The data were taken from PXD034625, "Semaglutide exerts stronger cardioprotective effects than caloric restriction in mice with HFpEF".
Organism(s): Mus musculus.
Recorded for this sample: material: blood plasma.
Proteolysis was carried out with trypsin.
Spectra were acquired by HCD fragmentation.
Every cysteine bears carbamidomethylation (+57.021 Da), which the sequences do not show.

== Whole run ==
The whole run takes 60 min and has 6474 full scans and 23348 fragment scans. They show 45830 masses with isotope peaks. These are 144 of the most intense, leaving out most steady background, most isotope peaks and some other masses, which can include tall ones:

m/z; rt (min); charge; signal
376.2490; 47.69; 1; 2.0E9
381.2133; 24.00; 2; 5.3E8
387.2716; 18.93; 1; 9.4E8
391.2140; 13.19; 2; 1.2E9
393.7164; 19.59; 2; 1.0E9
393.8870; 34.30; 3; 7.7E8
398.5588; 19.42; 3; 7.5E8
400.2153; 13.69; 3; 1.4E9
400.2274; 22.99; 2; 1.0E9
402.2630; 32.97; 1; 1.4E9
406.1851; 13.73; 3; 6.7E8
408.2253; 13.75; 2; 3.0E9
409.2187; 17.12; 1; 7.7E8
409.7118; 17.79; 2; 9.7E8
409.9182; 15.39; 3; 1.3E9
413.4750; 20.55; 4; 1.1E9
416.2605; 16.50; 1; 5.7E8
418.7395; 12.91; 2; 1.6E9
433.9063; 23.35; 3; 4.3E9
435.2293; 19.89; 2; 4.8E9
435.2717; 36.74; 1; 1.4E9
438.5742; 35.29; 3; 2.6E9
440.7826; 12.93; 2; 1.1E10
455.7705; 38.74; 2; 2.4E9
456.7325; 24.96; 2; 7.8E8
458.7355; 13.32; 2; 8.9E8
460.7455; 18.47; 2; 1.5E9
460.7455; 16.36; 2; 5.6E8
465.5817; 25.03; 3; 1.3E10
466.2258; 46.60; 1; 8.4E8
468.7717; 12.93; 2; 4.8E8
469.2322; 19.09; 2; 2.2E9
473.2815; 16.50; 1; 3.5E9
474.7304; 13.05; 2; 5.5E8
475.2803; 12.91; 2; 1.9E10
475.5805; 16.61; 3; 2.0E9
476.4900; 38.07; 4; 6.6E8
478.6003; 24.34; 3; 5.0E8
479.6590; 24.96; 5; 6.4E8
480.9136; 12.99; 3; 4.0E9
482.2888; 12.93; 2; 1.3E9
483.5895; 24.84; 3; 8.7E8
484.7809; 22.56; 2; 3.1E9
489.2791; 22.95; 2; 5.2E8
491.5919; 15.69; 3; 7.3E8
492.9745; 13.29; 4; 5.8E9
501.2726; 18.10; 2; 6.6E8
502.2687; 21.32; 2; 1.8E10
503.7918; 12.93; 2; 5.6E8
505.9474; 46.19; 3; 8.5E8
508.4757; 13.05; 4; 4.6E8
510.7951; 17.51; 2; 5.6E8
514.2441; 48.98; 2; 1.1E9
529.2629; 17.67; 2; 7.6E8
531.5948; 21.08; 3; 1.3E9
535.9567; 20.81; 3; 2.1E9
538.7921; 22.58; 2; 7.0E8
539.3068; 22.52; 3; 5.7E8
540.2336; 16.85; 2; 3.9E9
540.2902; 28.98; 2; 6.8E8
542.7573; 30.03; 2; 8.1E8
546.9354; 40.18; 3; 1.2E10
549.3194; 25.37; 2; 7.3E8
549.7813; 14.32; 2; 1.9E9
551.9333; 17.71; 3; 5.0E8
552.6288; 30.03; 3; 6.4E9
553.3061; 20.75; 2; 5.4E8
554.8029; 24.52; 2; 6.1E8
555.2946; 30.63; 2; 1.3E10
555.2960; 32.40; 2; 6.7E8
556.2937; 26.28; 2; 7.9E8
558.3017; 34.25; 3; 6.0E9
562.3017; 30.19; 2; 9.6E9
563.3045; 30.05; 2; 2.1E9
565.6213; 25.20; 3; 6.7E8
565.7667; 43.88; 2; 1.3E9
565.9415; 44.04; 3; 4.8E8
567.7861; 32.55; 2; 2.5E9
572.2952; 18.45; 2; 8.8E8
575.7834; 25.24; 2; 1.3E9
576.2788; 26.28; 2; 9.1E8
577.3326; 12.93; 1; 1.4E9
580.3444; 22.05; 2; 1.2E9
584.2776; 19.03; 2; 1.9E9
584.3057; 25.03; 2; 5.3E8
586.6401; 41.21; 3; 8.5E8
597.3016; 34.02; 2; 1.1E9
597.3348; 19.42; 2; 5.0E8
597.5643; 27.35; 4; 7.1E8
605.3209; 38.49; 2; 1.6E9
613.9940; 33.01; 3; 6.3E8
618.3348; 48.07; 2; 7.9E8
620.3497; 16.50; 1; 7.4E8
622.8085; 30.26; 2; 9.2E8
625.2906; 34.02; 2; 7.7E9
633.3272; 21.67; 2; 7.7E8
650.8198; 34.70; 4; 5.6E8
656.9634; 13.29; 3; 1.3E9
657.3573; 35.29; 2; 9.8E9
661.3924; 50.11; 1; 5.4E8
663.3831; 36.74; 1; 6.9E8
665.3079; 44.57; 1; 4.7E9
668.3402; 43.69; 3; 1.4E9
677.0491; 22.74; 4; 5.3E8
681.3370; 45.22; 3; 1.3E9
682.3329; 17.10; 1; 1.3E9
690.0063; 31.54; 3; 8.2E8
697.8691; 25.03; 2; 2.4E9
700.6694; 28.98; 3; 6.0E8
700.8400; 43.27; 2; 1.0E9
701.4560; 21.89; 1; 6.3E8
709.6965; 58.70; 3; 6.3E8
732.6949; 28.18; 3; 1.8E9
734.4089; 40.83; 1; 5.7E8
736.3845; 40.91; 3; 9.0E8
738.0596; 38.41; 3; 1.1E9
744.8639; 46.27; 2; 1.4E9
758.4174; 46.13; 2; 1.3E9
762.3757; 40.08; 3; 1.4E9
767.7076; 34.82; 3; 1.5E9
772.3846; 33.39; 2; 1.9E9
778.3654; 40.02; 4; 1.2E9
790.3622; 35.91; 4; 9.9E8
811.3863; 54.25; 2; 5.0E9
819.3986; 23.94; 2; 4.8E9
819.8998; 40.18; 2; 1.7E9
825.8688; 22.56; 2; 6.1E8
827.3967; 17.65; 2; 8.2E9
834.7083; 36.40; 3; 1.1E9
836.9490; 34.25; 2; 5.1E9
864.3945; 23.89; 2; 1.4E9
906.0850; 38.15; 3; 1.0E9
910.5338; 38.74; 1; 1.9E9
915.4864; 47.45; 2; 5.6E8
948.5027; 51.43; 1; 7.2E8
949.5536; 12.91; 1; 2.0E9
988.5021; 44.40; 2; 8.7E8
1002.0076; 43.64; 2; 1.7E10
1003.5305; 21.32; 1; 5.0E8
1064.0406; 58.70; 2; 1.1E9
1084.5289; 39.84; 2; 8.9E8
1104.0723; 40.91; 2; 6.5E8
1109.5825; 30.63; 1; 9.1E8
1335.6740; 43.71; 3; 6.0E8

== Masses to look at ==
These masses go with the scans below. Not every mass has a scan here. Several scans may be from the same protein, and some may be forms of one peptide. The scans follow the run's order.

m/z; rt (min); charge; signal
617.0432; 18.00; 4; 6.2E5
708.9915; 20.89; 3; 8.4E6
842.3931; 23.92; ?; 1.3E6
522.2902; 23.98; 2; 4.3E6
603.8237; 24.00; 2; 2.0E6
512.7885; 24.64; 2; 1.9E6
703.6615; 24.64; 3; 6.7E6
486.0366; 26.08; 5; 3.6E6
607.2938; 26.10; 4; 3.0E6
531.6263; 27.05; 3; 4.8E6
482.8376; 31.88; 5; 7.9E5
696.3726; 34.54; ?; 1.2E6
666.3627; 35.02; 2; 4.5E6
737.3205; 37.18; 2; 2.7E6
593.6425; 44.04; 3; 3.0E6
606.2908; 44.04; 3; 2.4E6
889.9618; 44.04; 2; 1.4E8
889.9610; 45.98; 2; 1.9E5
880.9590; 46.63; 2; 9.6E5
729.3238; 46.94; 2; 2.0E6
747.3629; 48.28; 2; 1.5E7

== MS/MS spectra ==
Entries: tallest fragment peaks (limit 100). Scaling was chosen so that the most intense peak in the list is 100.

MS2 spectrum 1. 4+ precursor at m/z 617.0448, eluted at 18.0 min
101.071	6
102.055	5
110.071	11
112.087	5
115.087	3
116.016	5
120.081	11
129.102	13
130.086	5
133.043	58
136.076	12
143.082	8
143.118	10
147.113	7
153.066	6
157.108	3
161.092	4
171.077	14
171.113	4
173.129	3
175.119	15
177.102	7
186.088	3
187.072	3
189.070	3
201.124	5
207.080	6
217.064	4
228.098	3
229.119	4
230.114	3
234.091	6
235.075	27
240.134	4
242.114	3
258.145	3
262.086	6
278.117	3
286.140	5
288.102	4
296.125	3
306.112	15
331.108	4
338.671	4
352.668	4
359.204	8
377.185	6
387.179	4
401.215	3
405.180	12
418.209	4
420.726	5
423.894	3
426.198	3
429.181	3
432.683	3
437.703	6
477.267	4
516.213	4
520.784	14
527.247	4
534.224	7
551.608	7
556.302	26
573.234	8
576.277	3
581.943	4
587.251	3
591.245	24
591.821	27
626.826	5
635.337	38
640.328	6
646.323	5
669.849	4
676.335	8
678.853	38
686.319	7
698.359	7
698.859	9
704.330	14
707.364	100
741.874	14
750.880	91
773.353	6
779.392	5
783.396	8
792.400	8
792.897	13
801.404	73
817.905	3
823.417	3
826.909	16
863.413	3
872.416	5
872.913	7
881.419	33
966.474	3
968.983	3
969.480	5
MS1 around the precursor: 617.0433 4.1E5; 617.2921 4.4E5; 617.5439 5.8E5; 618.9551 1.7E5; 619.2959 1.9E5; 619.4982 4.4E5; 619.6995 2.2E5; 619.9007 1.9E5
Peak assignments:
175.119 → y1+ +R
359.204 → y3+ +PS
420.726 → y7++
477.267 → y8++ +L
520.784 → y9++ +S
556.302 → y10++ +A
591.821 → y11++ +A
635.337 → y12++ +S
423.894 → y12+++
678.853 → y13++ +S
707.364 → y14++ +G
750.880 → y15++ +S
801.404 → y16++ +T
881.419 → y17++ +C
966.474 → y19++ +GI
235.075 → b2+ +M(ox)S
306.112 → b3+ +A
405.180 → b4+ +V
534.224 → b5+ +E
591.245 → b6+ +G
704.330 → b7+ +I
157.108 → y1-H2O+
823.417 → y7-NH3+
626.826 → y12-NH3++
669.849 → y13-H2O++
698.359 → y14-H2O++
741.874 → y15-H2O++
792.400 → y16-H2O++
792.897 → y16-NH3++
872.416 → y17-H2O++
872.913 → y17-NH3++
171.077 → b2-CH4SO+
217.064 → b2-H2O+
242.114 → b3-CH4SO+
288.102 → b3-H2O+
516.213 → b5-H2O+
527.247 → b6-CH4SO+
573.234 → b6-H2O+
640.328 → b7-CH4SO+
686.319 → b7-H2O+
207.080 → a2+
278.117 → a3+
377.185 → a4+
676.335 → a7+
115.087 → internal-AA-CO
143.082 → internal-AA
143.118 → internal-AV-CO
171.113 → internal-AV
173.129 → internal-SL-CO
187.072 → internal-EG
201.124 → internal-SL
229.119 → internal-VE
230.114 → internal-SAA
234.091 → internal-CT-CO
240.134 → internal-SAV-H2O
258.145 → internal-SAV
262.086 → internal-CT
286.140 → internal-VEG
102.055 → imm. E
110.071 → imm. H
112.087 → imm. R-NH3
133.043 → imm. C(cam)
698.859 → y14-H2O++ 13C
Peptide: M(ox)SAVEGICTSGSSAASLHTSRPSR
Certainty: near certain, 99%
From: Complement C5 (C5, P06684)

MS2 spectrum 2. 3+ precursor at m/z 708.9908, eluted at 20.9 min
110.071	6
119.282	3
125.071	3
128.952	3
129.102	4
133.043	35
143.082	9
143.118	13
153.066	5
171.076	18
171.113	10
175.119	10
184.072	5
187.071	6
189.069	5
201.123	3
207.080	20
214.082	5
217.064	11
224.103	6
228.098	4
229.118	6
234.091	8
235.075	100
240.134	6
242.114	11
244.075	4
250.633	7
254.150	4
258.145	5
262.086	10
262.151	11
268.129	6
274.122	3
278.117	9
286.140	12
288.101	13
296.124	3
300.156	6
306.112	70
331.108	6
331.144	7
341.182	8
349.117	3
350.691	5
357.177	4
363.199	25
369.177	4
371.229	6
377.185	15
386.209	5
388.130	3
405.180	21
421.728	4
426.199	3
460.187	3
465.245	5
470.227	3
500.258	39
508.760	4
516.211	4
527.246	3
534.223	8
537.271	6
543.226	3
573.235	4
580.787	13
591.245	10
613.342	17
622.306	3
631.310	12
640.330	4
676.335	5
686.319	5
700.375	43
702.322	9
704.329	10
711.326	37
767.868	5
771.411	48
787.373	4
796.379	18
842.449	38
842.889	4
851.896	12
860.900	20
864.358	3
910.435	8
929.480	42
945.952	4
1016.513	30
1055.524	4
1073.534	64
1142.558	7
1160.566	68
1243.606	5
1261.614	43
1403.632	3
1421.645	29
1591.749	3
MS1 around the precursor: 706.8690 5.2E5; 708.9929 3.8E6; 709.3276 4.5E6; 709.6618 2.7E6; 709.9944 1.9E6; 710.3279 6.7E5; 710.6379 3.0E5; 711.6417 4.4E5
Compared with scan 1, this peptide measures about 340.20 Da lighter. Recurring here: that scan's b2+, b3+, b4+, b5+, b6+, b7+ and y1+. Moved by the same mass, divided by the ion's charge: that scan's y7++ to 250.633 (y4++ here), y9++ to 350.691 (y6++ here), y10++ to 386.209 (y7++ here), y11++ to 421.728 (y8++ here), y12++ to 465.245 (y9++ here).
Peak assignments:
175.119 → y1+ +R
262.151 → y2+ +S
363.199 → y3+ +T
500.258 → y4+ +H
250.633 → y4++
613.342 → y5+ +L
700.375 → y6+ +S
350.691 → y6++
771.411 → y7+ +A
386.209 → y7++
842.449 → y8+ +A
421.728 → y8++
929.480 → y9+ +S
465.245 → y9++
1016.513 → y10+ +S
508.760 → y10++
1073.534 → y11+ +G
537.271 → y11++
1160.566 → y12+ +S
580.787 → y12++
1261.614 → y13+ +T
631.310 → y13++
1421.645 → y14+ +C
711.326 → y14++
767.868 → y15++ +I
1591.749 → y16+ +G
796.379 → y16++
860.900 → y17++ +E
910.435 → y18++ +V
945.952 → y19++ +A
235.075 → b2+ +M(ox)S
306.112 → b3+ +A
405.180 → b4+ +V
534.223 → b5+ +E
591.245 → b6+ +G
704.329 → b7+ +I
864.358 → b8+ +C
1055.524 → y11-H2O+
1142.558 → y12-H2O+
1243.606 → y13-H2O+
622.306 → y13-H2O++
1403.632 → y14-H2O+
702.322 → y14-H2O++
787.373 → y16-H2O++
851.896 → y17-H2O++
171.076 → b2-CH4SO+
217.064 → b2-H2O+
242.114 → b3-CH4SO+
288.101 → b3-H2O+
341.182 → b4-CH4SO+
470.227 → b5-CH4SO+
516.211 → b5-H2O+
527.246 → b6-CH4SO+
573.235 → b6-H2O+
640.330 → b7-CH4SO+
686.319 → b7-H2O+
207.080 → a2+
278.117 → a3+
377.185 → a4+
676.335 → a7+
143.082 → internal-AA
143.118 → internal-AV-CO
171.113 → internal-AV
187.071 → internal-EG
201.123 → internal-SL
229.118 → internal-VE
234.091 → internal-CT-CO
240.134 → internal-SAV-H2O
244.075 → internal-CT-H2O
258.145 → internal-SAV
262.086 → internal-CT
268.129 → internal-VEG-H2O
274.122 → internal-IC
286.140 → internal-VEG
300.156 → internal-AVE
331.108 → internal-CTS-H2O
331.144 → internal-GIC
349.117 → internal-CTS
357.177 → internal-AVEG
460.187 → internal-EGIC
110.071 → imm. H
133.043 → imm. C(cam)
Peptide: M(ox)SAVEGICTSGSSAASLHTSR
Certainty: near certain, 99%
From: Complement C5 (C5, P06684)

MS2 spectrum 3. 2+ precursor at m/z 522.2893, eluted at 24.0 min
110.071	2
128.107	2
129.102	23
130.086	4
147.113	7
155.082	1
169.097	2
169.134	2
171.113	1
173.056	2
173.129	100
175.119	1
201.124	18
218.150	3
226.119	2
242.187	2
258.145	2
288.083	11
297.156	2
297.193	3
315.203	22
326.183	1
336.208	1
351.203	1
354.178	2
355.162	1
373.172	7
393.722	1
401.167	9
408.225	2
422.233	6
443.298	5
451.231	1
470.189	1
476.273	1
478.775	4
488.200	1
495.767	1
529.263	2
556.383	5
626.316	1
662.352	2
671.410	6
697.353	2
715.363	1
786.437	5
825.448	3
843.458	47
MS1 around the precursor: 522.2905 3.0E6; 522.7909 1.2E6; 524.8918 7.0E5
Peak assignments:
147.113 → y1+ +K
218.150 → y2+ +A
315.203 → y3+ +P
443.298 → y4+ +K
556.383 → y5+ +L
671.410 → y6+ +D
336.208 → y6++
786.437 → y7+ +D
393.722 → y7++
843.458 → y8+ +G
422.233 → y8++
478.775 → y9++ +L
201.124 → b2+ +SL
258.145 → b3+ +G
373.172 → b4+ +D
488.200 → b5+ +D
129.102 → y1-H2O+
130.086 → y1-NH3+
297.193 → y3-H2O+
825.448 → y8-H2O+
355.162 → b4-H2O+
470.189 → b5-H2O+
173.129 → a2+
169.097 → internal-PA
171.113 → internal-LG
173.056 → internal-GD
242.187 → internal-LK
288.083 → internal-GDD
401.167 → internal-LGDD
Peptide: SLGDDLKPAK
Certainty: near certain, 99%
From: Complement C5 (C5, P06684)

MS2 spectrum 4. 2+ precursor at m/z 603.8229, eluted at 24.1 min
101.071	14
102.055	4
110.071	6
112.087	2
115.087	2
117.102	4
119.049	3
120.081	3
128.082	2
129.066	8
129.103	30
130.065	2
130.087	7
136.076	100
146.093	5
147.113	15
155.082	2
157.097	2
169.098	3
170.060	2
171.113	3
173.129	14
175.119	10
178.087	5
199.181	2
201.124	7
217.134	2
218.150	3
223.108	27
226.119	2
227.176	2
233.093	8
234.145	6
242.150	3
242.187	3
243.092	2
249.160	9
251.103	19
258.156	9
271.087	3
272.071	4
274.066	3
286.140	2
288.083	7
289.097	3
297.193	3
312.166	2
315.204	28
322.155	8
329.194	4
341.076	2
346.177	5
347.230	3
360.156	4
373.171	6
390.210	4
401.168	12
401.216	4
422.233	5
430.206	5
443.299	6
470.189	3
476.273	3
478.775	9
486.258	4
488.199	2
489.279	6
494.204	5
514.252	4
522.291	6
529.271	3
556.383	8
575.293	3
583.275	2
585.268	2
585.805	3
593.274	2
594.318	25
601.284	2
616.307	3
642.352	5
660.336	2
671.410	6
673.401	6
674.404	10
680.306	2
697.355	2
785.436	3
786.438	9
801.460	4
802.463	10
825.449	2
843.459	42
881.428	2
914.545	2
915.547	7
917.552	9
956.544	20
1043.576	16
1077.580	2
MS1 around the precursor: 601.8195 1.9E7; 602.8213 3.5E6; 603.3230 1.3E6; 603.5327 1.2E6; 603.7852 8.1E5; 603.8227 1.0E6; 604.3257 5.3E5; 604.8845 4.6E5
Compared with scan 3, the neutral mass is about 163.07 Da heavier. The two peak together, so the shorter may have broken off the longer in the ion source. The peaks in common include that scan's y3+, y4+, y5+, y6+, y7+, y8+, y8++ and y9++.
Peak assignments:
147.113 → y1+ +K
218.150 → y2+ +A
315.204 → y3+ +P
443.299 → y4+ +K
556.383 → y5+ +L
671.410 → y6+ +D
786.438 → y7+ +D
843.459 → y8+ +G
422.233 → y8++
956.544 → y9+ +L
478.775 → y9++
1043.576 → y10+ +S
522.291 → y10++
251.103 → b2+ +YS
129.103 → y1-H2O+
130.087 → y1-NH3+
201.124 → y2-NH3+
297.193 → y3-H2O+
825.449 → y8-H2O+
233.093 → b2-H2O+
346.177 → b3-H2O+
223.108 → a2+
169.098 → internal-PA
171.113 → internal-LG
242.187 → internal-LK
286.140 → internal-LGD
288.083 → internal-GDD
373.171 → internal-SLGD
401.168 → internal-LGDD
136.076 → imm. Y
Peptide: YSLGDDLKPAK
Certainty: near certain, 99%
From: Complement C5 (C5, P06684)

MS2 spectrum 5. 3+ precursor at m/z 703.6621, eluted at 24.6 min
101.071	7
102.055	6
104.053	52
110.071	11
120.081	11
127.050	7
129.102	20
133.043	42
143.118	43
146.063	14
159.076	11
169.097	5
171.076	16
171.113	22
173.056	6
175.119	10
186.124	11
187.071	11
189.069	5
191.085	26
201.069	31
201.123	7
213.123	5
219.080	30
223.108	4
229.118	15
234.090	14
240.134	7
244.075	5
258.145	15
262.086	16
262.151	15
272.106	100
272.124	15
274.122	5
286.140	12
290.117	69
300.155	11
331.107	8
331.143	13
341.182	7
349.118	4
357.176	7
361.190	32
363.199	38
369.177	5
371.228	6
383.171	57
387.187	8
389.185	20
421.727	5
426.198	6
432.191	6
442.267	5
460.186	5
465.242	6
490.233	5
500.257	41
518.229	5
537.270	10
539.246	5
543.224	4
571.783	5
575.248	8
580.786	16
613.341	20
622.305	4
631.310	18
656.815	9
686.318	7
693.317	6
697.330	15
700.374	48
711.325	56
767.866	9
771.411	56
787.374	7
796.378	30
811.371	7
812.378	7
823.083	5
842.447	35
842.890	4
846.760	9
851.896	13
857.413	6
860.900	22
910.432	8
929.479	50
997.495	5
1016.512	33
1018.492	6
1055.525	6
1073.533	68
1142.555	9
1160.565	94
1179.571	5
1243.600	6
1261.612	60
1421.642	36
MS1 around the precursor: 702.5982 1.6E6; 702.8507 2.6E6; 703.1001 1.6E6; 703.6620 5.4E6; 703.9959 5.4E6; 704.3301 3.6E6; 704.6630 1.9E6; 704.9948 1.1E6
Compared with scan 2, the neutral mass is about 15.99 Da lighter. Recurring here: scan 2's y13+, y13++, y14+, y14++, y15++, y16++, y17++ and y18++. Shifted by that mass: that scan's b4+ to 389.185, b5+ to 518.229, b6+ to 575.248.
Peak assignments:
175.119 → y1+ +R
262.151 → y2+ +S
363.199 → y3+ +T
500.257 → y4+ +H
613.341 → y5+ +L
700.374 → y6+ +S
771.411 → y7+ +A
842.447 → y8+ +A
421.727 → y8++
929.479 → y9+ +S
465.242 → y9++
1016.512 → y10+ +S
1073.533 → y11+ +G
537.270 → y11++
1160.565 → y12+ +S
580.786 → y12++
1261.612 → y13+ +T
631.310 → y13++
1421.642 → y14+ +C
711.325 → y14++
767.866 → y15++ +I
796.378 → y16++ +G
860.900 → y17++ +E
910.432 → y18++ +V
219.080 → b2+ +MS
290.117 → b3+ +A
389.185 → b4+ +V
518.229 → b5+ +E
575.248 → b6+ +G
1055.525 → y11-H2O+
1142.555 → y12-H2O+
571.783 → y12-H2O++
1243.600 → y13-H2O+
622.305 → y13-H2O++
787.374 → y16-H2O++
851.896 → y17-H2O++
201.069 → b2-H2O+
272.106 → b3-H2O+
191.085 → a2+
361.190 → a4+
490.233 → a5+
143.118 → internal-AV-CO
159.076 → internal-SA
171.113 → internal-AV
187.071 → internal-EG
201.123 → internal-SL
229.118 → internal-VE
234.090 → internal-CT-CO
240.134 → internal-SAV-H2O
244.075 → internal-CT-H2O
258.145 → internal-SAV
262.086 → internal-CT
274.122 → internal-IC
286.140 → internal-VEG
300.155 → internal-AVE
331.107 → internal-CTS-H2O
331.143 → internal-GIC
349.118 → internal-CTS
357.176 → internal-AVEG
387.187 → internal-SAVE
432.191 → internal-GICT
460.186 → internal-EGIC
102.055 → imm. E
104.053 → imm. M
110.071 → imm. H
133.043 → imm. C(cam)
Peptide: MSAVEGICTSGSSAASLHTSR
Certainty: near certain, 99%
From: Complement C5 (C5, P06684)

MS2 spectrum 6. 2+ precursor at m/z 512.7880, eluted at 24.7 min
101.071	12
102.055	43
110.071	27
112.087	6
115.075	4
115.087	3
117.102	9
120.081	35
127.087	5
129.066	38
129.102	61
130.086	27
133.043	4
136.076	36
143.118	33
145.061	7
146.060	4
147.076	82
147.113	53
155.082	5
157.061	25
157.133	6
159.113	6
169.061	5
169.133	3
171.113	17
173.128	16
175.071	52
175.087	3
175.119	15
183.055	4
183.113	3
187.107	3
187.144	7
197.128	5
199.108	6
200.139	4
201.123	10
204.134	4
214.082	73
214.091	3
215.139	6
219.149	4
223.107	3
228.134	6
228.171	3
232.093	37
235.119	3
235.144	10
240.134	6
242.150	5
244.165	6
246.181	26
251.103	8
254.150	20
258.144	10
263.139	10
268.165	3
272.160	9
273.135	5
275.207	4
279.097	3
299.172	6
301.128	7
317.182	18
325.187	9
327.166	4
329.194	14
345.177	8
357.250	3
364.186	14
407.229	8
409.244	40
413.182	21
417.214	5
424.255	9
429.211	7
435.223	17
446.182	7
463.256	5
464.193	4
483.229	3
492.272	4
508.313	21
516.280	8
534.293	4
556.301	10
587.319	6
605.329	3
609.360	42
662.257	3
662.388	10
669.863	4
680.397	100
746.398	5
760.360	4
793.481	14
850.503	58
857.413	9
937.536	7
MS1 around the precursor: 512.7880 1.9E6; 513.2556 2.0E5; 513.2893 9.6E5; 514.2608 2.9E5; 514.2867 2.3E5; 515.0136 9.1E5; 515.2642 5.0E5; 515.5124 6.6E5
Peak assignments:
147.113 → y1+ +K
246.181 → y2+ +V
409.244 → y3+ +Y
508.313 → y4+ +V
609.360 → y5+ +T
680.397 → y6+ +A
793.481 → y7+ +L
850.503 → y8+ +G
937.536 → y9+ +S
175.071 → b2+ +SS
232.093 → b3+ +G
345.177 → b4+ +L
129.102 → y1-H2O+
130.086 → y1-NH3+
228.171 → y2-H2O+
662.388 → y6-H2O+
157.061 → b2-H2O+
214.082 → b3-H2O+
327.166 → b4-H2O+
147.076 → a2+
317.182 → a4+
143.118 → internal-GL-CO
145.061 → internal-SG
171.113 → internal-GL
173.128 → internal-TV-CO
183.113 → internal-TV-H2O
201.123 → internal-TV
235.144 → internal-VY-CO
240.134 → internal-SGL-H2O
242.150 → internal-GLA
254.150 → internal-ATV-H2O
258.144 → internal-SGL
263.139 → internal-VY
272.160 → internal-ATV
364.186 → internal-TVY
435.223 → internal-ATVY
463.256 → internal-TVYV
136.076 → imm. Y
Peptide: SSGLATVYVK
Certainty: near certain, 99%
From: Complement C5 (C5, P06684)

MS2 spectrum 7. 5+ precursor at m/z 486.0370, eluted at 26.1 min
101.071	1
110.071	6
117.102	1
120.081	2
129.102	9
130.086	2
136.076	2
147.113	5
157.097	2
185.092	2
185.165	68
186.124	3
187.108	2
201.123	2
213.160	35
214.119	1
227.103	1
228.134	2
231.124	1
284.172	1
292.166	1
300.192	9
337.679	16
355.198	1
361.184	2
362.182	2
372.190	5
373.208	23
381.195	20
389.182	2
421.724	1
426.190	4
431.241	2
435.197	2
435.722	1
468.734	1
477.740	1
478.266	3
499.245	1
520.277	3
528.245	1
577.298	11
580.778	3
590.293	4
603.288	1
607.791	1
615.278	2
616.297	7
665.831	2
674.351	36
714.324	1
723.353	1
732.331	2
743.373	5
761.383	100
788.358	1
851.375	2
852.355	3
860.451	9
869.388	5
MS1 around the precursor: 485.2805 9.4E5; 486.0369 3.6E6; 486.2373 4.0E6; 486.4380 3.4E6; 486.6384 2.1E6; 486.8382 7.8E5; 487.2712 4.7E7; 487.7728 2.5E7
Peak assignments:
147.113 → y1+ +K
284.172 → y2+ +H
431.241 → y3+ +F
603.288 → y5+ +GD
732.331 → y6+ +E
499.245 → y8++ +KH
580.778 → y9++ +Y
616.297 → y10++ +A
665.831 → y11++ +V
869.388 → b7+
435.197 → b7++
129.102 → y1-H2O+
130.086 → y1-NH3+
714.324 → y6-H2O+
362.182 → b3-NH3+
590.293 → b5-NH3+
851.375 → b7-H2O+
852.355 → b7-NH3+
426.190 → b7-H2O++
101.071 → a1+
110.071 → imm. H
120.081 → imm. F
136.076 → imm. Y
Peptide: QIHLDM(ox)DINVAYKHEGDFHK
Certainty: very likely, 90%
From: Complement C5 (C5, P06684)

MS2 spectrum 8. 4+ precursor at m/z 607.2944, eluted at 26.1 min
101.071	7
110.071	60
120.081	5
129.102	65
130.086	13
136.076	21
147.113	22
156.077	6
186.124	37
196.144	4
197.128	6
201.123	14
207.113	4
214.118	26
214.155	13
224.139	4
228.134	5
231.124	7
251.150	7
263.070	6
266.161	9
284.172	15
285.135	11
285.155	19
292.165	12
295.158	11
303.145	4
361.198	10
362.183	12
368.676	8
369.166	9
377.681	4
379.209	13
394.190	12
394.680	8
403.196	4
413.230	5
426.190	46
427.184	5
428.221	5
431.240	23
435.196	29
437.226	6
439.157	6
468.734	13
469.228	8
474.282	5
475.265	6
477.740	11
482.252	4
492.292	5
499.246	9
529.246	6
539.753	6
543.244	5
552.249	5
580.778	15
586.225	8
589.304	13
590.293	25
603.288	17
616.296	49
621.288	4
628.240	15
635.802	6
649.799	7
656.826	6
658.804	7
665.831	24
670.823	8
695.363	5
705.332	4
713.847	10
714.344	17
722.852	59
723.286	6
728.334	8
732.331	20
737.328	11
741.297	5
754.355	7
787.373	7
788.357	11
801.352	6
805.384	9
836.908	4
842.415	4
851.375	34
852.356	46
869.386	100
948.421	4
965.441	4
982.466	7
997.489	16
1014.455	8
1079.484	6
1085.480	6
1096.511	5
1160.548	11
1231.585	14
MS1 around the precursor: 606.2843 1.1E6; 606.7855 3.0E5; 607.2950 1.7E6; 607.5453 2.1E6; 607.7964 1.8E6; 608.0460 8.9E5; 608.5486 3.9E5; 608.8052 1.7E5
The same neutral mass as scan 7, in a different charge state and at about the same time. The peaks in common include scan 7's y2+, y3+, y5+, y6+, y8++, y9++, y10++ and y11++.
Peak assignments:
147.113 → y1+ +K
284.172 → y2+ +H
431.240 → y3+ +F
603.288 → y5+ +GD
732.331 → y6+ +E
997.489 → y8+ +KH
499.246 → y8++
1160.548 → y9+ +Y
580.778 → y9++
1231.585 → y10+ +A
616.296 → y10++
665.831 → y11++ +V
722.852 → y12++ +N
836.908 → y14++ +DI
379.209 → b3+ +QIH
492.292 → b4+ +L
754.355 → b6+ +DM(ox)
377.681 → b6++
869.386 → b7+ +D
435.196 → b7++
982.466 → b8+ +I
1096.511 → b9+ +N
129.102 → y1-H2O+
130.086 → y1-NH3+
266.161 → y2-H2O+
413.230 → y3-H2O+
529.246 → y4-NH3+
656.826 → y11-H2O++
713.847 → y12-H2O++
714.344 → y12-NH3++
224.139 → b2-H2O+
361.198 → b3-H2O+
362.183 → b3-NH3+
474.282 → b4-H2O+
475.265 → b4-NH3+
589.304 → b5-H2O+
590.293 → b5-NH3+
295.158 → b5-H2O++
737.328 → b6-NH3+
368.676 → b6-H2O++
369.166 → b6-NH3++
805.384 → b7-CH4SO+
851.375 → b7-H2O+
852.356 → b7-NH3+
426.190 → b7-H2O++
965.441 → b8-NH3+
1079.484 → b9-NH3+
539.753 → b9-H2O++
101.071 → a1+
214.155 → a2+
186.124 → internal-NV-CO
214.118 → internal-NV
228.134 → internal-IN
251.150 → internal-IH
263.070 → internal-DM(ox)
285.135 → internal-FH
285.155 → internal-NVA
292.165 → internal-YK
439.157 → internal-HEGD
110.071 → imm. H
120.081 → imm. F
136.076 → imm. Y
Peptide: QIHLDM(ox)DINVAYKHEGDFHK
Certainty: near certain, 99%
From: Complement C5 (C5, P06684)

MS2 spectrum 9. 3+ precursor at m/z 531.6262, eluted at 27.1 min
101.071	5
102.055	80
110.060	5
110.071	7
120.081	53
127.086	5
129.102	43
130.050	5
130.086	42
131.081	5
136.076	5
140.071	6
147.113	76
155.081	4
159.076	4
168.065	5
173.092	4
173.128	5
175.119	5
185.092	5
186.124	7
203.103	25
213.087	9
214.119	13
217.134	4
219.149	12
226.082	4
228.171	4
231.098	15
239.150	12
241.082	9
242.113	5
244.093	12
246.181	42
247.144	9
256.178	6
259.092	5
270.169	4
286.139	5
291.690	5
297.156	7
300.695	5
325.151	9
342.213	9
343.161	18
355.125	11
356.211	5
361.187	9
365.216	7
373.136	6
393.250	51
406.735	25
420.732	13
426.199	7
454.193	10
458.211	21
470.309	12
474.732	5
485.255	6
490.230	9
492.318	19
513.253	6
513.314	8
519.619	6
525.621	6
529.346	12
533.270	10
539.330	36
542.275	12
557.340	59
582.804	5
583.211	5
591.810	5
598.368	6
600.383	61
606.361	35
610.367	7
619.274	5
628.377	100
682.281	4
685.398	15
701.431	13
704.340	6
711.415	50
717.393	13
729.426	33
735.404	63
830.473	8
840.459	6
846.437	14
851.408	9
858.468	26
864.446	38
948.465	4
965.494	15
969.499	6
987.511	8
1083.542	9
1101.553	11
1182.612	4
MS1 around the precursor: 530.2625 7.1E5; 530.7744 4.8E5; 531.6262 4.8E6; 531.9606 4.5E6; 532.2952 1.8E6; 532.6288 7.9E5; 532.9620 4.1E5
Peak assignments:
147.113 → y1+ +K
246.181 → y2+ +V
393.250 → y3+ +F
492.318 → y4+ +V
606.361 → y5+ +N
735.404 → y6+ +E
864.446 → y7+ +E
965.494 → y8+ +T
256.178 → b2+ +VR
470.309 → b4+ +IT
557.340 → b5+ +S
628.377 → b6+ +A
729.426 → b7+ +T
365.216 → b7++
858.468 → b8+ +E
987.511 → b9+ +E
1101.553 → b10+ +N
129.102 → y1-H2O+
130.086 → y1-NH3+
228.171 → y2-H2O+
717.393 → y6-H2O+
846.437 → y7-H2O+
948.465 → y8-NH3+
474.732 → y8-NH3++
239.150 → b2-NH3+
120.081 → b2-NH3++
539.330 → b5-H2O+
270.169 → b5-H2O++
610.367 → b6-H2O+
711.415 → b7-H2O+
356.211 → b7-H2O++
840.459 → b8-H2O+
420.732 → b8-H2O++
969.499 → b9-H2O+
485.255 → b9-H2O++
1083.542 → b10-H2O+
542.275 → b10-H2O++
1182.612 → b11-H2O+
591.810 → b11-H2O++
529.346 → a5+
600.383 → a6+
701.431 → a7+
830.473 → a8+
525.621 → prec-H2O+++
131.081 → internal-SA-CO
155.081 → internal-AT-H2O
159.076 → internal-SA
173.092 → internal-AT
186.124 → internal-NV-CO
203.103 → internal-TE-CO
213.087 → internal-TE-H2O
214.119 → internal-NV
219.149 → internal-VF-CO
226.082 → internal-EN-H2O
231.098 → internal-TE
241.082 → internal-EE-H2O
244.093 → internal-EN
247.144 → internal-VF
259.092 → internal-EE
325.151 → internal-ENV-H2O
343.161 → internal-ENV
355.125 → internal-EEN-H2O
361.187 → internal-NVF
373.136 → internal-EEN
490.230 → internal-ENVF
102.055 → imm. E
Peptide: VRITSATEENVFVK
Certainty: near certain, 99%
From: Complement C5 (C5, P06684)

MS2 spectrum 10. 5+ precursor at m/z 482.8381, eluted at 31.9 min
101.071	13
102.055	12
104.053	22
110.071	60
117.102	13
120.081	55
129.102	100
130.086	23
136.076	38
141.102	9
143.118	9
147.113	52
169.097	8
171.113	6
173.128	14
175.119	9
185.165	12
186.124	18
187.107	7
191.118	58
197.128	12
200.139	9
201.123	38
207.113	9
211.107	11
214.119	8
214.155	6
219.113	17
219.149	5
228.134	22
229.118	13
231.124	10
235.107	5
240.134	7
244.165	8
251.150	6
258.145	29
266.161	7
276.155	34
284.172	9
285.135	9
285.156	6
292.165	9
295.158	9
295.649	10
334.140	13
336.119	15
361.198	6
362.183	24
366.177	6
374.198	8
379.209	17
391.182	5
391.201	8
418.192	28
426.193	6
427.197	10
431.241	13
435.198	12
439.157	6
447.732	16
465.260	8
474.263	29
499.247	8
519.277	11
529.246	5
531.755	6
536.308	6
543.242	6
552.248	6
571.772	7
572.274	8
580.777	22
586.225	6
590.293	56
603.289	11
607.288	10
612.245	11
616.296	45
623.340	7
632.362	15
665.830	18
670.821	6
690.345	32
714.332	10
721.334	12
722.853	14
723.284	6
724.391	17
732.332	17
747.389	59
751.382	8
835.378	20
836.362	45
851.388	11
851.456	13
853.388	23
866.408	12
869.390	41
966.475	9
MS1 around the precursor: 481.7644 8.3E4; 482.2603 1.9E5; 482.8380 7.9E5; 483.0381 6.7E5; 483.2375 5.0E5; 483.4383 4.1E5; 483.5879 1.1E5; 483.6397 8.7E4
Relative to scan 8, this peptide measures about 15.99 Da lighter. The peaks in common include that scan's y3+, y5+, y6+, y8++, y9++, y10++, y11++ and y12++. Moved by the same mass, divided by the ion's charge: scan 8's b7+ to 853.388, b7++ to 427.197, b8+ to 966.475.
Peak assignments:
147.113 → y1+ +K
284.172 → y2+ +H
431.241 → y3+ +F
603.289 → y5+ +GD
732.332 → y6+ +E
869.390 → y7+ +H
435.198 → y7++
499.247 → y8++ +K
580.777 → y9++ +Y
616.296 → y10++ +A
665.830 → y11++ +V
722.853 → y12++ +N
379.209 → b3+ +QIH
853.388 → b7+
427.197 → b7++
966.475 → b8+ +I
590.293 → b10++ +NV
129.102 → y1-H2O+
130.086 → y1-NH3+
266.161 → y2-H2O+
529.246 → y4-NH3+
851.388 → y7-H2O+
426.193 → y7-H2O++
571.772 → y9-H2O++
607.288 → y10-H2O++
361.198 → b3-H2O+
362.183 → b3-NH3+
295.158 → b5-H2O++
295.649 → b5-NH3++
721.334 → b6-NH3+
835.378 → b7-H2O+
836.362 → b7-NH3+
418.192 → b7-H2O++
531.755 → b9-H2O++
101.071 → a1+
214.155 → a2+
143.118 → internal-VA-CO
171.113 → internal-VA
186.124 → internal-NV-CO
200.139 → internal-IN-CO
201.123 → internal-LD-CO
207.113 → internal-AY-CO
214.119 → internal-NV
228.134 → internal-IN
229.118 → internal-LD
235.107 → internal-AY
251.150 → internal-IH
285.135 → internal-FH
285.156 → internal-NVA
292.165 → internal-YK
366.177 → internal-HLD
439.157 → internal-HEGD
102.055 → imm. E
104.053 → imm. M
110.071 → imm. H
120.081 → imm. F
136.076 → imm. Y
572.274 → y9-H2O++ 13C
Peptide: QIHLDMDINVAYKHEGDFHK
Certainty: near certain, 99%
From: Complement C5 (C5, P06684)

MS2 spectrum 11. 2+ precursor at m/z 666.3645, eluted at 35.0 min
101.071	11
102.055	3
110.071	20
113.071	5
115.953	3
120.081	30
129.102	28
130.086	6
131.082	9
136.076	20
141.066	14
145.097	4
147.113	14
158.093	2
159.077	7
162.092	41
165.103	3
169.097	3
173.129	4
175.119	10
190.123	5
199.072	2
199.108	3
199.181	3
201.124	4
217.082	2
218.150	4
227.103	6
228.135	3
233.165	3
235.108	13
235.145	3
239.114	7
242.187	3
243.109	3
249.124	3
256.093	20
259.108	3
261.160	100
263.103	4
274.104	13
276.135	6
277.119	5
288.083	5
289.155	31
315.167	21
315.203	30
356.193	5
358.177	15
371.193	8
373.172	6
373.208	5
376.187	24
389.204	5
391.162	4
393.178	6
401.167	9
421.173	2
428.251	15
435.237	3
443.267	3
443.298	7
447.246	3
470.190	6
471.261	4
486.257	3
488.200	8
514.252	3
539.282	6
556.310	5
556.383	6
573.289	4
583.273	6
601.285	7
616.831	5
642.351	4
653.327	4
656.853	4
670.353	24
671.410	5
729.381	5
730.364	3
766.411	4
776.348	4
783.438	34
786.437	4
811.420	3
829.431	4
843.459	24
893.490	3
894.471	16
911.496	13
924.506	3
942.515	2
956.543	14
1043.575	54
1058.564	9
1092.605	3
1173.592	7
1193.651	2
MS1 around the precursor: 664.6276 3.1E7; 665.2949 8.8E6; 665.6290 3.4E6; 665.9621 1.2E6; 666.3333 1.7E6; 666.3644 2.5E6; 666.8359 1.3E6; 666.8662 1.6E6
Peak assignments:
147.113 → y1+ +K
218.150 → y2+ +A
315.203 → y3+ +P
443.298 → y4+ +K
556.383 → y5+ +L
671.410 → y6+ +D
786.437 → y7+ +D
843.459 → y8+ +G
956.543 → y9+ +L
1043.575 → y10+ +S
289.155 → b2+ +(+26)-VY
376.187 → b3+ +S
776.348 → b7+
129.102 → y1-H2O+
130.086 → y1-NH3+
201.124 → y2-NH3+
358.177 → b3-H2O+
471.261 → b4-H2O+
261.160 → a2+
288.083 → internal-GDD
373.172 → internal-SLGD
401.167 → internal-LGDD
136.076 → imm. Y
Peptide: (+26)-VYSLGDDLKPAK
Certainty: toss-up, 40%
Other candidates: something unlisted [toss-up, 60%]
From: Complement C5 (C5, P06684), if the peptide is right

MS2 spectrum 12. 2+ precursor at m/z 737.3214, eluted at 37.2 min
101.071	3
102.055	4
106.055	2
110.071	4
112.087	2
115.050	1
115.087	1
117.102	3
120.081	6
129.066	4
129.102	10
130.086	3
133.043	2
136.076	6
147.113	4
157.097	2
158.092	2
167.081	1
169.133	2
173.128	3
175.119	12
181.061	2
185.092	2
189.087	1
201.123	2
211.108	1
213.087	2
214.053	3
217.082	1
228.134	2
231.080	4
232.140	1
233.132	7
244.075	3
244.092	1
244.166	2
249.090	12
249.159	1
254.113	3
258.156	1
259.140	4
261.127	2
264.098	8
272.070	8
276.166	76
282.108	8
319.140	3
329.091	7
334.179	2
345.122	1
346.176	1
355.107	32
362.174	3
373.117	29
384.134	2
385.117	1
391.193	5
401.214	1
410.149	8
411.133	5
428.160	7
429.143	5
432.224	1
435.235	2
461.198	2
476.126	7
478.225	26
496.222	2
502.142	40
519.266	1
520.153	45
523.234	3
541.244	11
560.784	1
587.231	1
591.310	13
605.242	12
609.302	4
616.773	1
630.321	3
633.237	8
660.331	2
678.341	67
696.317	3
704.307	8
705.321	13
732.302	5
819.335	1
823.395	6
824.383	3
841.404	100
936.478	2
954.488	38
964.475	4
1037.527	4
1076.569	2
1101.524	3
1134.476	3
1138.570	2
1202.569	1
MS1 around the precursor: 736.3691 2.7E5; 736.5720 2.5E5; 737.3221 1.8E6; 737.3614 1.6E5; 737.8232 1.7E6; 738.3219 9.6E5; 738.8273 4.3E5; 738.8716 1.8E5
Peak assignments:
175.119 → y1+ +R
276.166 → y2+ +T
391.193 → y3+ +D
478.225 → y4+ +S
591.310 → y5+ +I
678.341 → y6+ +S
841.404 → y7+ +Y
954.488 → y8+ +I
1101.524 → y9+ +M(ox)
1202.569 → y10+ +T
272.070 → b2+ +(pyro)-QC
373.117 → b3+ +T
520.153 → b4+ +M(ox)
633.237 → b5+ +I
158.092 → y1-NH3+
258.156 → y2-H2O+
259.140 → y2-NH3+
461.198 → y4-NH3+
660.331 → y6-H2O+
823.395 → y7-H2O+
824.383 → y7-NH3+
936.478 → y8-H2O+
1037.527 → y9-CH4SO+
1138.570 → y10-CH4SO+
355.107 → b3-H2O+
502.142 → b4-H2O+
732.302 → b6-CH4SO+
819.335 → b7-CH4SO+
1134.476 → b10-CH4SO+
244.075 → a2+
345.122 → a3+
605.242 → a5+
705.321 → prec-CH4SO++
173.128 → internal-SI-CO
189.087 → internal-DT-CO
201.123 → internal-SI
217.082 → internal-DT
231.080 → internal-TM(ox)-H2O
233.132 → internal-M(ox)I-CO
249.090 → internal-TM(ox)
261.127 → internal-M(ox)I
362.174 → internal-TM(ox)I
101.071 → imm. Q
112.087 → imm. R-NH3
133.043 → imm. C(cam)
136.076 → imm. Y
Peptide: (pyro)-QCTM(ox)IYSISDTR
Certainty: near certain, 99%
From: Complement C5 (C5, P06684)

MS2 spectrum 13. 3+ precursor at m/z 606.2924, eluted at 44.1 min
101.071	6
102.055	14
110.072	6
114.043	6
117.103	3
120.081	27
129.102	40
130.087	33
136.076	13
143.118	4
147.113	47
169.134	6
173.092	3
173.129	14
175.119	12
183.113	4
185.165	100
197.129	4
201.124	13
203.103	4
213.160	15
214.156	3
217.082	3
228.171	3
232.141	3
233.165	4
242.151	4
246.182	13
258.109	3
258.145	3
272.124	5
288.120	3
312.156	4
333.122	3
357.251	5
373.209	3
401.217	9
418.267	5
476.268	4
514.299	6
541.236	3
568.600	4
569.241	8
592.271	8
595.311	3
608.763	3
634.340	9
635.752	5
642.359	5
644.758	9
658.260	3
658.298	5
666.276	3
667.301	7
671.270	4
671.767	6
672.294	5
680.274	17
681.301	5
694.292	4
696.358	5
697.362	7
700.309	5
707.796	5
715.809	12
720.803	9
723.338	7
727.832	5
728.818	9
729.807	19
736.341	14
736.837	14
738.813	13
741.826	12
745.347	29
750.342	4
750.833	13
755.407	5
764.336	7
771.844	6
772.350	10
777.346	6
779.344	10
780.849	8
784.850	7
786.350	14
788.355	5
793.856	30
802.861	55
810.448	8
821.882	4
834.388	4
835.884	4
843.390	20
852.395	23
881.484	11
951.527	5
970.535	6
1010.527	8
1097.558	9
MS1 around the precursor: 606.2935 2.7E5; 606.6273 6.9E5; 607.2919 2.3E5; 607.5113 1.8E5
Peak assignments: no ion series assigned
Peptide: no confident match

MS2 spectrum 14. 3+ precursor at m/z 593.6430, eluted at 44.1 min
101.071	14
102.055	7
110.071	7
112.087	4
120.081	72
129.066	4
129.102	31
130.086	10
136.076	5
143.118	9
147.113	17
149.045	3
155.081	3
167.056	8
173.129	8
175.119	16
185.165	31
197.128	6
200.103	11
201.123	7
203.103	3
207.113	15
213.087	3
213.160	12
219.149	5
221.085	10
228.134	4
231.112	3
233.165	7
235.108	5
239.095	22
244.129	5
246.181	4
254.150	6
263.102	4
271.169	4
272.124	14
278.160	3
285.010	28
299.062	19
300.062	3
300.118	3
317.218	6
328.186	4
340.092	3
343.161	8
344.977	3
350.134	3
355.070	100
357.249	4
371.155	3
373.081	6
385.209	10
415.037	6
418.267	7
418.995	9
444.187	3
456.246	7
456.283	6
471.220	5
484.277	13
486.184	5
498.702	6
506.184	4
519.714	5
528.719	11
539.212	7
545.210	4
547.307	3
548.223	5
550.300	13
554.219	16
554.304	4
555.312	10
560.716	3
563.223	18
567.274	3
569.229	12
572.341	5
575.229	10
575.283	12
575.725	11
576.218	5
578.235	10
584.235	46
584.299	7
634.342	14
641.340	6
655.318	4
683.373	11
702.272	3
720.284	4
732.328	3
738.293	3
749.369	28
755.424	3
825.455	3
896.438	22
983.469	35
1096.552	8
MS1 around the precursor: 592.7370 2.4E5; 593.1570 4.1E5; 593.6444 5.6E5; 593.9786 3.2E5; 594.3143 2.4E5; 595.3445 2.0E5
Peak assignments:
147.113 → y1+ +K
246.181 → y2+ +V
317.218 → y3+ +A
418.267 → y4+ +T
547.307 → y5+ +E
634.342 → y6+ +S
749.369 → y7+ +D
896.438 → y8+ +F
983.469 → y9+ +S
1096.552 → y10+ +I
213.160 → b2+ +LV
328.186 → b3+ +D
385.209 → b4+ +G
484.277 → b5+ +V
555.312 → b6+ +A
683.373 → b7+ +Q
129.102 → y1-H2O+
130.086 → y1-NH3+
201.123 → y4-NH3++
185.165 → a2+
456.283 → a5+
228.134 → internal-GVA
272.124 → internal-VDG
343.161 → internal-DGVA
350.134 → internal-SFD
101.071 → imm. Q
102.055 → imm. E
120.081 → imm. F
Peptide: LVDGVAQISFDSETAVK
Certainty: near certain, 99%
From: Complement C5 (C5, P06684)

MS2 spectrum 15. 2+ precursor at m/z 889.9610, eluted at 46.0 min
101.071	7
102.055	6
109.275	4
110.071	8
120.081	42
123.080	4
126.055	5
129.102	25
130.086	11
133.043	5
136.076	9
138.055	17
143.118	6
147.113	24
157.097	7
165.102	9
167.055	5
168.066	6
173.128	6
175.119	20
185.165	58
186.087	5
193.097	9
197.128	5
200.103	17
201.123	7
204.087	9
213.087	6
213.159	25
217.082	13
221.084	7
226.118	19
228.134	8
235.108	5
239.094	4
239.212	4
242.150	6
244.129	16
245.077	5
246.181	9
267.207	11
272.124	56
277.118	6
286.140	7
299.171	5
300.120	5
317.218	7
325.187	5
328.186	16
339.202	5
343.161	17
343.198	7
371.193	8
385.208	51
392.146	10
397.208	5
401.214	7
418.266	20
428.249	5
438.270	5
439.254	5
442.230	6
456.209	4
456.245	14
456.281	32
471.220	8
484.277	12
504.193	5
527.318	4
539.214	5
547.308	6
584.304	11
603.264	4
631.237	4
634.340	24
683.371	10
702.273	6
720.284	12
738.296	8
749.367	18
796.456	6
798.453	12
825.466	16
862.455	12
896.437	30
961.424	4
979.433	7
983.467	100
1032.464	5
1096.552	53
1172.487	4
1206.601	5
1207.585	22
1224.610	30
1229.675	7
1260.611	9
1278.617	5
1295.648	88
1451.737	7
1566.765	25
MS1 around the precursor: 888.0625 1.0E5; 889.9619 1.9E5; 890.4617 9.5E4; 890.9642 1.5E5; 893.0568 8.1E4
Same neutral mass as scan 14, in a different charge state, but 2 min later. The peaks in common include scan 14's y3+, y4+, y5+, y6+, y7+, y8+, y9+ and y10+.
Peak assignments:
147.113 → y1+ +K
246.181 → y2+ +V
317.218 → y3+ +A
418.266 → y4+ +T
547.308 → y5+ +E
634.340 → y6+ +S
749.367 → y7+ +D
896.437 → y8+ +F
983.467 → y9+ +S
1096.552 → y10+ +I
1224.610 → y11+ +Q
1295.648 → y12+ +A
1451.737 → y14+ +GV
1566.765 → y15+ +D
213.159 → b2+ +LV
328.186 → b3+ +D
385.208 → b4+ +G
484.277 → b5+ +V
683.371 → b7+ +AQ
796.456 → b8+ +I
129.102 → y1-H2O+
130.086 → y1-NH3+
1206.601 → y11-H2O+
1207.585 → y11-NH3+
1278.617 → y12-NH3+
185.165 → a2+
456.281 → a5+
157.097 → internal-GV
173.128 → internal-IS-CO
200.103 → internal-AQ
201.123 → internal-IS
217.082 → internal-SE
228.134 → internal-GVA
235.108 → internal-SF
242.150 → internal-QI
272.124 → internal-VDG
299.171 → internal-VAQ
343.161 → internal-DGVA
371.193 → internal-VDGV
101.071 → imm. Q
102.055 → imm. E
120.081 → imm. F
Peptide: LVDGVAQISFDSETAVK
Certainty: near certain, 99%
From: Complement C5 (C5, P06684)

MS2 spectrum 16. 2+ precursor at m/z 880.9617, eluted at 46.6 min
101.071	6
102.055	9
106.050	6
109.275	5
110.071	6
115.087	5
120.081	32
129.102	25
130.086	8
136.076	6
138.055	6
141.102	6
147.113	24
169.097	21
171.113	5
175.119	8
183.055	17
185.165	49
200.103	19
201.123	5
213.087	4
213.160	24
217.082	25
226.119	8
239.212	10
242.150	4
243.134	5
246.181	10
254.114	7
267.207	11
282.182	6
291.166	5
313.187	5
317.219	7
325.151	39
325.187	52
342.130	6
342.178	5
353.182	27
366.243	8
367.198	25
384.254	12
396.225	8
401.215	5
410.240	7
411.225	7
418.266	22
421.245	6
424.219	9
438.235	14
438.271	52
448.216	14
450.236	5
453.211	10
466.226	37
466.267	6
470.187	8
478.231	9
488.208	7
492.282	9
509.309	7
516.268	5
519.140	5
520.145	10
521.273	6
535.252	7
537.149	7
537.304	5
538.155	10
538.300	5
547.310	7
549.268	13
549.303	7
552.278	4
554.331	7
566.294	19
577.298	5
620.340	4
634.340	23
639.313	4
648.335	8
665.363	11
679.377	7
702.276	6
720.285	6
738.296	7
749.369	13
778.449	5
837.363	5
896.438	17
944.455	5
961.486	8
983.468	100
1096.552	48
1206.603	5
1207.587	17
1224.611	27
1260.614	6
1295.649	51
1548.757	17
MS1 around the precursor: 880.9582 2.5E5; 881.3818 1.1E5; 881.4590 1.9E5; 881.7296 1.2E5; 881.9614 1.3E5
Compared with scan 14, this peptide measures about 18.00 Da lighter. Shared peaks include that scan's y3+, y4+, y5+, y6+, y7+, y8+, y9+ and y10+. Moved by the same mass: scan 14's b5+ to 466.267, b6+ to 537.304, b7+ to 665.363.
Peak assignments:
147.113 → y1+ +K
246.181 → y2+ +V
317.219 → y3+ +A
418.266 → y4+ +T
547.310 → y5+ +E
634.340 → y6+ +S
749.369 → y7+ +D
896.438 → y8+ +F
983.468 → y9+ +S
1096.552 → y10+ +I
1224.611 → y11+ +Q
1295.649 → y12+ +A
1548.757 → y15+ +D(-h2o)GV
213.160 → b2+ +LV
367.198 → b4+ +D(-h2o)G
466.267 → b5+ +V
537.304 → b6+ +A
665.363 → b7+ +Q
778.449 → b8+ +I
129.102 → y1-H2O+
130.086 → y1-NH3+
1206.603 → y11-H2O+
1207.587 → y11-NH3+
185.165 → a2+
282.182 → a3+
438.271 → a5+
509.309 → a6+
171.113 → internal-VA
200.103 → internal-AQ
201.123 → internal-IS
217.082 → internal-SE
242.150 → internal-QI
254.114 → internal-VD(-h2o)G
313.187 → internal-AQI
325.151 → internal-D(-h2o)GVA
353.182 → internal-VD(-h2o)GV
101.071 → imm. Q
102.055 → imm. E
120.081 → imm. F
Peptide: LVD(-h2o)GVAQISFDSETAVK
Certainty: very likely, 85%
Other candidates: something unlisted [long shot, 15%]
From: Complement C5 (C5, P06684)

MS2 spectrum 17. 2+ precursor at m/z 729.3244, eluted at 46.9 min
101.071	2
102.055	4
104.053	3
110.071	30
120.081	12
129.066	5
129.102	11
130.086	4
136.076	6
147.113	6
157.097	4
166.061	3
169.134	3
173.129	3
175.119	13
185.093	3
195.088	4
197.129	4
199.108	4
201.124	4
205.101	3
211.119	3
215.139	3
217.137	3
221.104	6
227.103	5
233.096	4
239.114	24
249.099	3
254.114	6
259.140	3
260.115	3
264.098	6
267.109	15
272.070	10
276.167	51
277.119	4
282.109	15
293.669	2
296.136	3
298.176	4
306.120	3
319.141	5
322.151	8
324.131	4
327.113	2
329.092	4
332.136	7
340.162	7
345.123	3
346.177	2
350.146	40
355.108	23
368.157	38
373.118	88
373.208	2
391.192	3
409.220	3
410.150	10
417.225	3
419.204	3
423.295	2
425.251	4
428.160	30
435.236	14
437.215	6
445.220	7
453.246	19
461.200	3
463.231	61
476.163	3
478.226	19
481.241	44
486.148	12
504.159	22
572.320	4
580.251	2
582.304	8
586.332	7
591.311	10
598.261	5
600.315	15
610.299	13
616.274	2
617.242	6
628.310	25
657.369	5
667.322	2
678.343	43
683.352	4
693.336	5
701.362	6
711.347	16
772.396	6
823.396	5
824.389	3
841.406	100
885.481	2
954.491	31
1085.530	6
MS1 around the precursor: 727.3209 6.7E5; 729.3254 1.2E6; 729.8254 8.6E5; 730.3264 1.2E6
Compared with scan 12, the neutral mass is about 15.99 Da lighter. The peaks in common include that scan's y1+, y2+, y3+, y4+, y5+, y6+, y7+ and y8+. Moved by the same mass: scan 12's b4+ to 504.159, b5+ to 617.242, y9+ to 1085.530.
Peak assignments:
175.119 → y1+ +R
276.167 → y2+ +T
391.192 → y3+ +D
478.226 → y4+ +S
591.311 → y5+ +I
678.343 → y6+ +S
841.406 → y7+ +Y
954.491 → y8+ +I
1085.530 → y9+ +M
272.070 → b2+ +(pyro)-QC
373.118 → b3+ +T
504.159 → b4+ +M
617.242 → b5+ +I
259.140 → y2-NH3+
461.200 → y4-NH3+
823.396 → y7-H2O+
355.108 → b3-H2O+
486.148 → b4-H2O+
345.123 → a3+
476.163 → a4+
173.129 → internal-SI-CO
201.124 → internal-SI
205.101 → internal-TM-CO
233.096 → internal-TM
346.177 → internal-TMI
101.071 → imm. Q
104.053 → imm. M
136.076 → imm. Y
Peptide: (pyro)-QCTMIYSISDTR
Certainty: near certain, 99%
From: Complement C5 (C5, P06684)

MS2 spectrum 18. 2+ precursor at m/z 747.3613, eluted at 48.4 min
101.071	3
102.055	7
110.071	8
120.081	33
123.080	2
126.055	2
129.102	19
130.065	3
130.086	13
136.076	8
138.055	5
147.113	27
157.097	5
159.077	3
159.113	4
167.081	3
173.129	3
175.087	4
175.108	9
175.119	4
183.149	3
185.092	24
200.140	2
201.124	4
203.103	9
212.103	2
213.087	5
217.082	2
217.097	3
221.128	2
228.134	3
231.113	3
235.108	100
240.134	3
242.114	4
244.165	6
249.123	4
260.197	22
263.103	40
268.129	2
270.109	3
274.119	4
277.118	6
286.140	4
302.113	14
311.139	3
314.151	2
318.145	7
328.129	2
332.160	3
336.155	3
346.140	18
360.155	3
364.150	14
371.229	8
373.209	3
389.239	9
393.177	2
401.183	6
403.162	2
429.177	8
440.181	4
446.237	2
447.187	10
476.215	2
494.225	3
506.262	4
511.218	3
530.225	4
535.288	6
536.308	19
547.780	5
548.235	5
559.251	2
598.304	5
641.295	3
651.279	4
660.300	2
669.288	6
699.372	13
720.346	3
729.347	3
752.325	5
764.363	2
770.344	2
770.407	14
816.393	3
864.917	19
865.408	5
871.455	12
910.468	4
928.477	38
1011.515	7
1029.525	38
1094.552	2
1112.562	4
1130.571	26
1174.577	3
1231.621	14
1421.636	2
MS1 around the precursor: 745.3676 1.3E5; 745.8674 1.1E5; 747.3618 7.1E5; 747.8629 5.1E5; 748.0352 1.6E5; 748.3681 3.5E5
Peak assignments:
147.113 → y1+ +K
260.197 → y2+ +I
389.239 → y3+ +E
536.308 → y4+ +F
699.372 → y5+ +Y
770.407 → y6+ +A
871.455 → y7+ +T
928.477 → y8+ +G
1029.525 → y9+ +T
1130.571 → y10+ +T
1231.621 → y11+ +T
263.103 → b2+ +DF
364.150 → b3+ +T
129.102 → y1-H2O+
130.086 → y1-NH3+
371.229 → y3-H2O+
910.468 → y8-H2O+
1011.515 → y9-H2O+
506.262 → y9-H2O++
1112.562 → y10-H2O+
346.140 → b3-H2O+
447.187 → b4-H2O+
548.235 → b5-H2O+
235.108 → a2+
336.155 → a3+
159.077 → internal-TG
175.108 → internal-TT-CO
185.092 → internal-TT-H2O
203.103 → internal-TT
221.128 → internal-FT-CO
231.113 → internal-FT-H2O
249.123 → internal-FT
277.118 → internal-FE
311.139 → internal-YF
393.177 → internal-GTAY
440.181 → internal-YFE
511.218 → internal-AYFE
102.055 → imm. E
120.081 → imm. F
136.076 → imm. Y
Peptide: DFTTTGTAYFEIK
Certainty: near certain, 99%
From: Complement C5 (C5, P06684)

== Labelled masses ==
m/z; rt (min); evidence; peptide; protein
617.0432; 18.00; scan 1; M(ox)SAVEGICTSGSSAASLHTSRPSR; C5
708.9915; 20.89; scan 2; M(ox)SAVEGICTSGSSAASLHTSR; C5
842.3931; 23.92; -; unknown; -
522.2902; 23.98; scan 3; SLGDDLKPAK; C5
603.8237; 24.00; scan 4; YSLGDDLKPAK; C5
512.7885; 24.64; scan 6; SSGLATVYVK; C5
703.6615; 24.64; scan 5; MSAVEGICTSGSSAASLHTSR; C5
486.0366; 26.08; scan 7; QIHLDM(ox)DINVAYKHEGDFHK; C5
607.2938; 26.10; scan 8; QIHLDM(ox)DINVAYKHEGDFHK; C5
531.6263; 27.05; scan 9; VRITSATEENVFVK; C5
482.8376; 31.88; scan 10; QIHLDMDINVAYKHEGDFHK; C5
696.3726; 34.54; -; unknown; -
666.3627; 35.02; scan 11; (+26)-VYSLGDDLKPAK (only a guess); C5, if the peptide is right
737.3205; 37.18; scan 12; (pyro)-QCTM(ox)IYSISDTR; C5
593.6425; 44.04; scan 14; LVDGVAQISFDSETAVK; C5
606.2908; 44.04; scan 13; unknown; -
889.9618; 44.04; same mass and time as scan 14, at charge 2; LVDGVAQISFDSETAVK; C5
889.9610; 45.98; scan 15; LVDGVAQISFDSETAVK; C5
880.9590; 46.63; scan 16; LVD(-h2o)GVAQISFDSETAVK; C5
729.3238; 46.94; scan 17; (pyro)-QCTMIYSISDTR; C5
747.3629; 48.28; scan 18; DFTTTGTAYFEIK; C5

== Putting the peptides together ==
- Scans 1, 2, 3, 4, 5, 6, 7, 8, 9, 10, 12, 14, 15, 16, 17 and 18: 10 peptides of Complement C5 (C5, P06684). These scans cover residues 146-156, 208-220, 292-308, 863-886, 1310-1329, 1357-1366, 1508-1519 and 1567-1580 of its 1680 residues. Scan 11 may belong here too.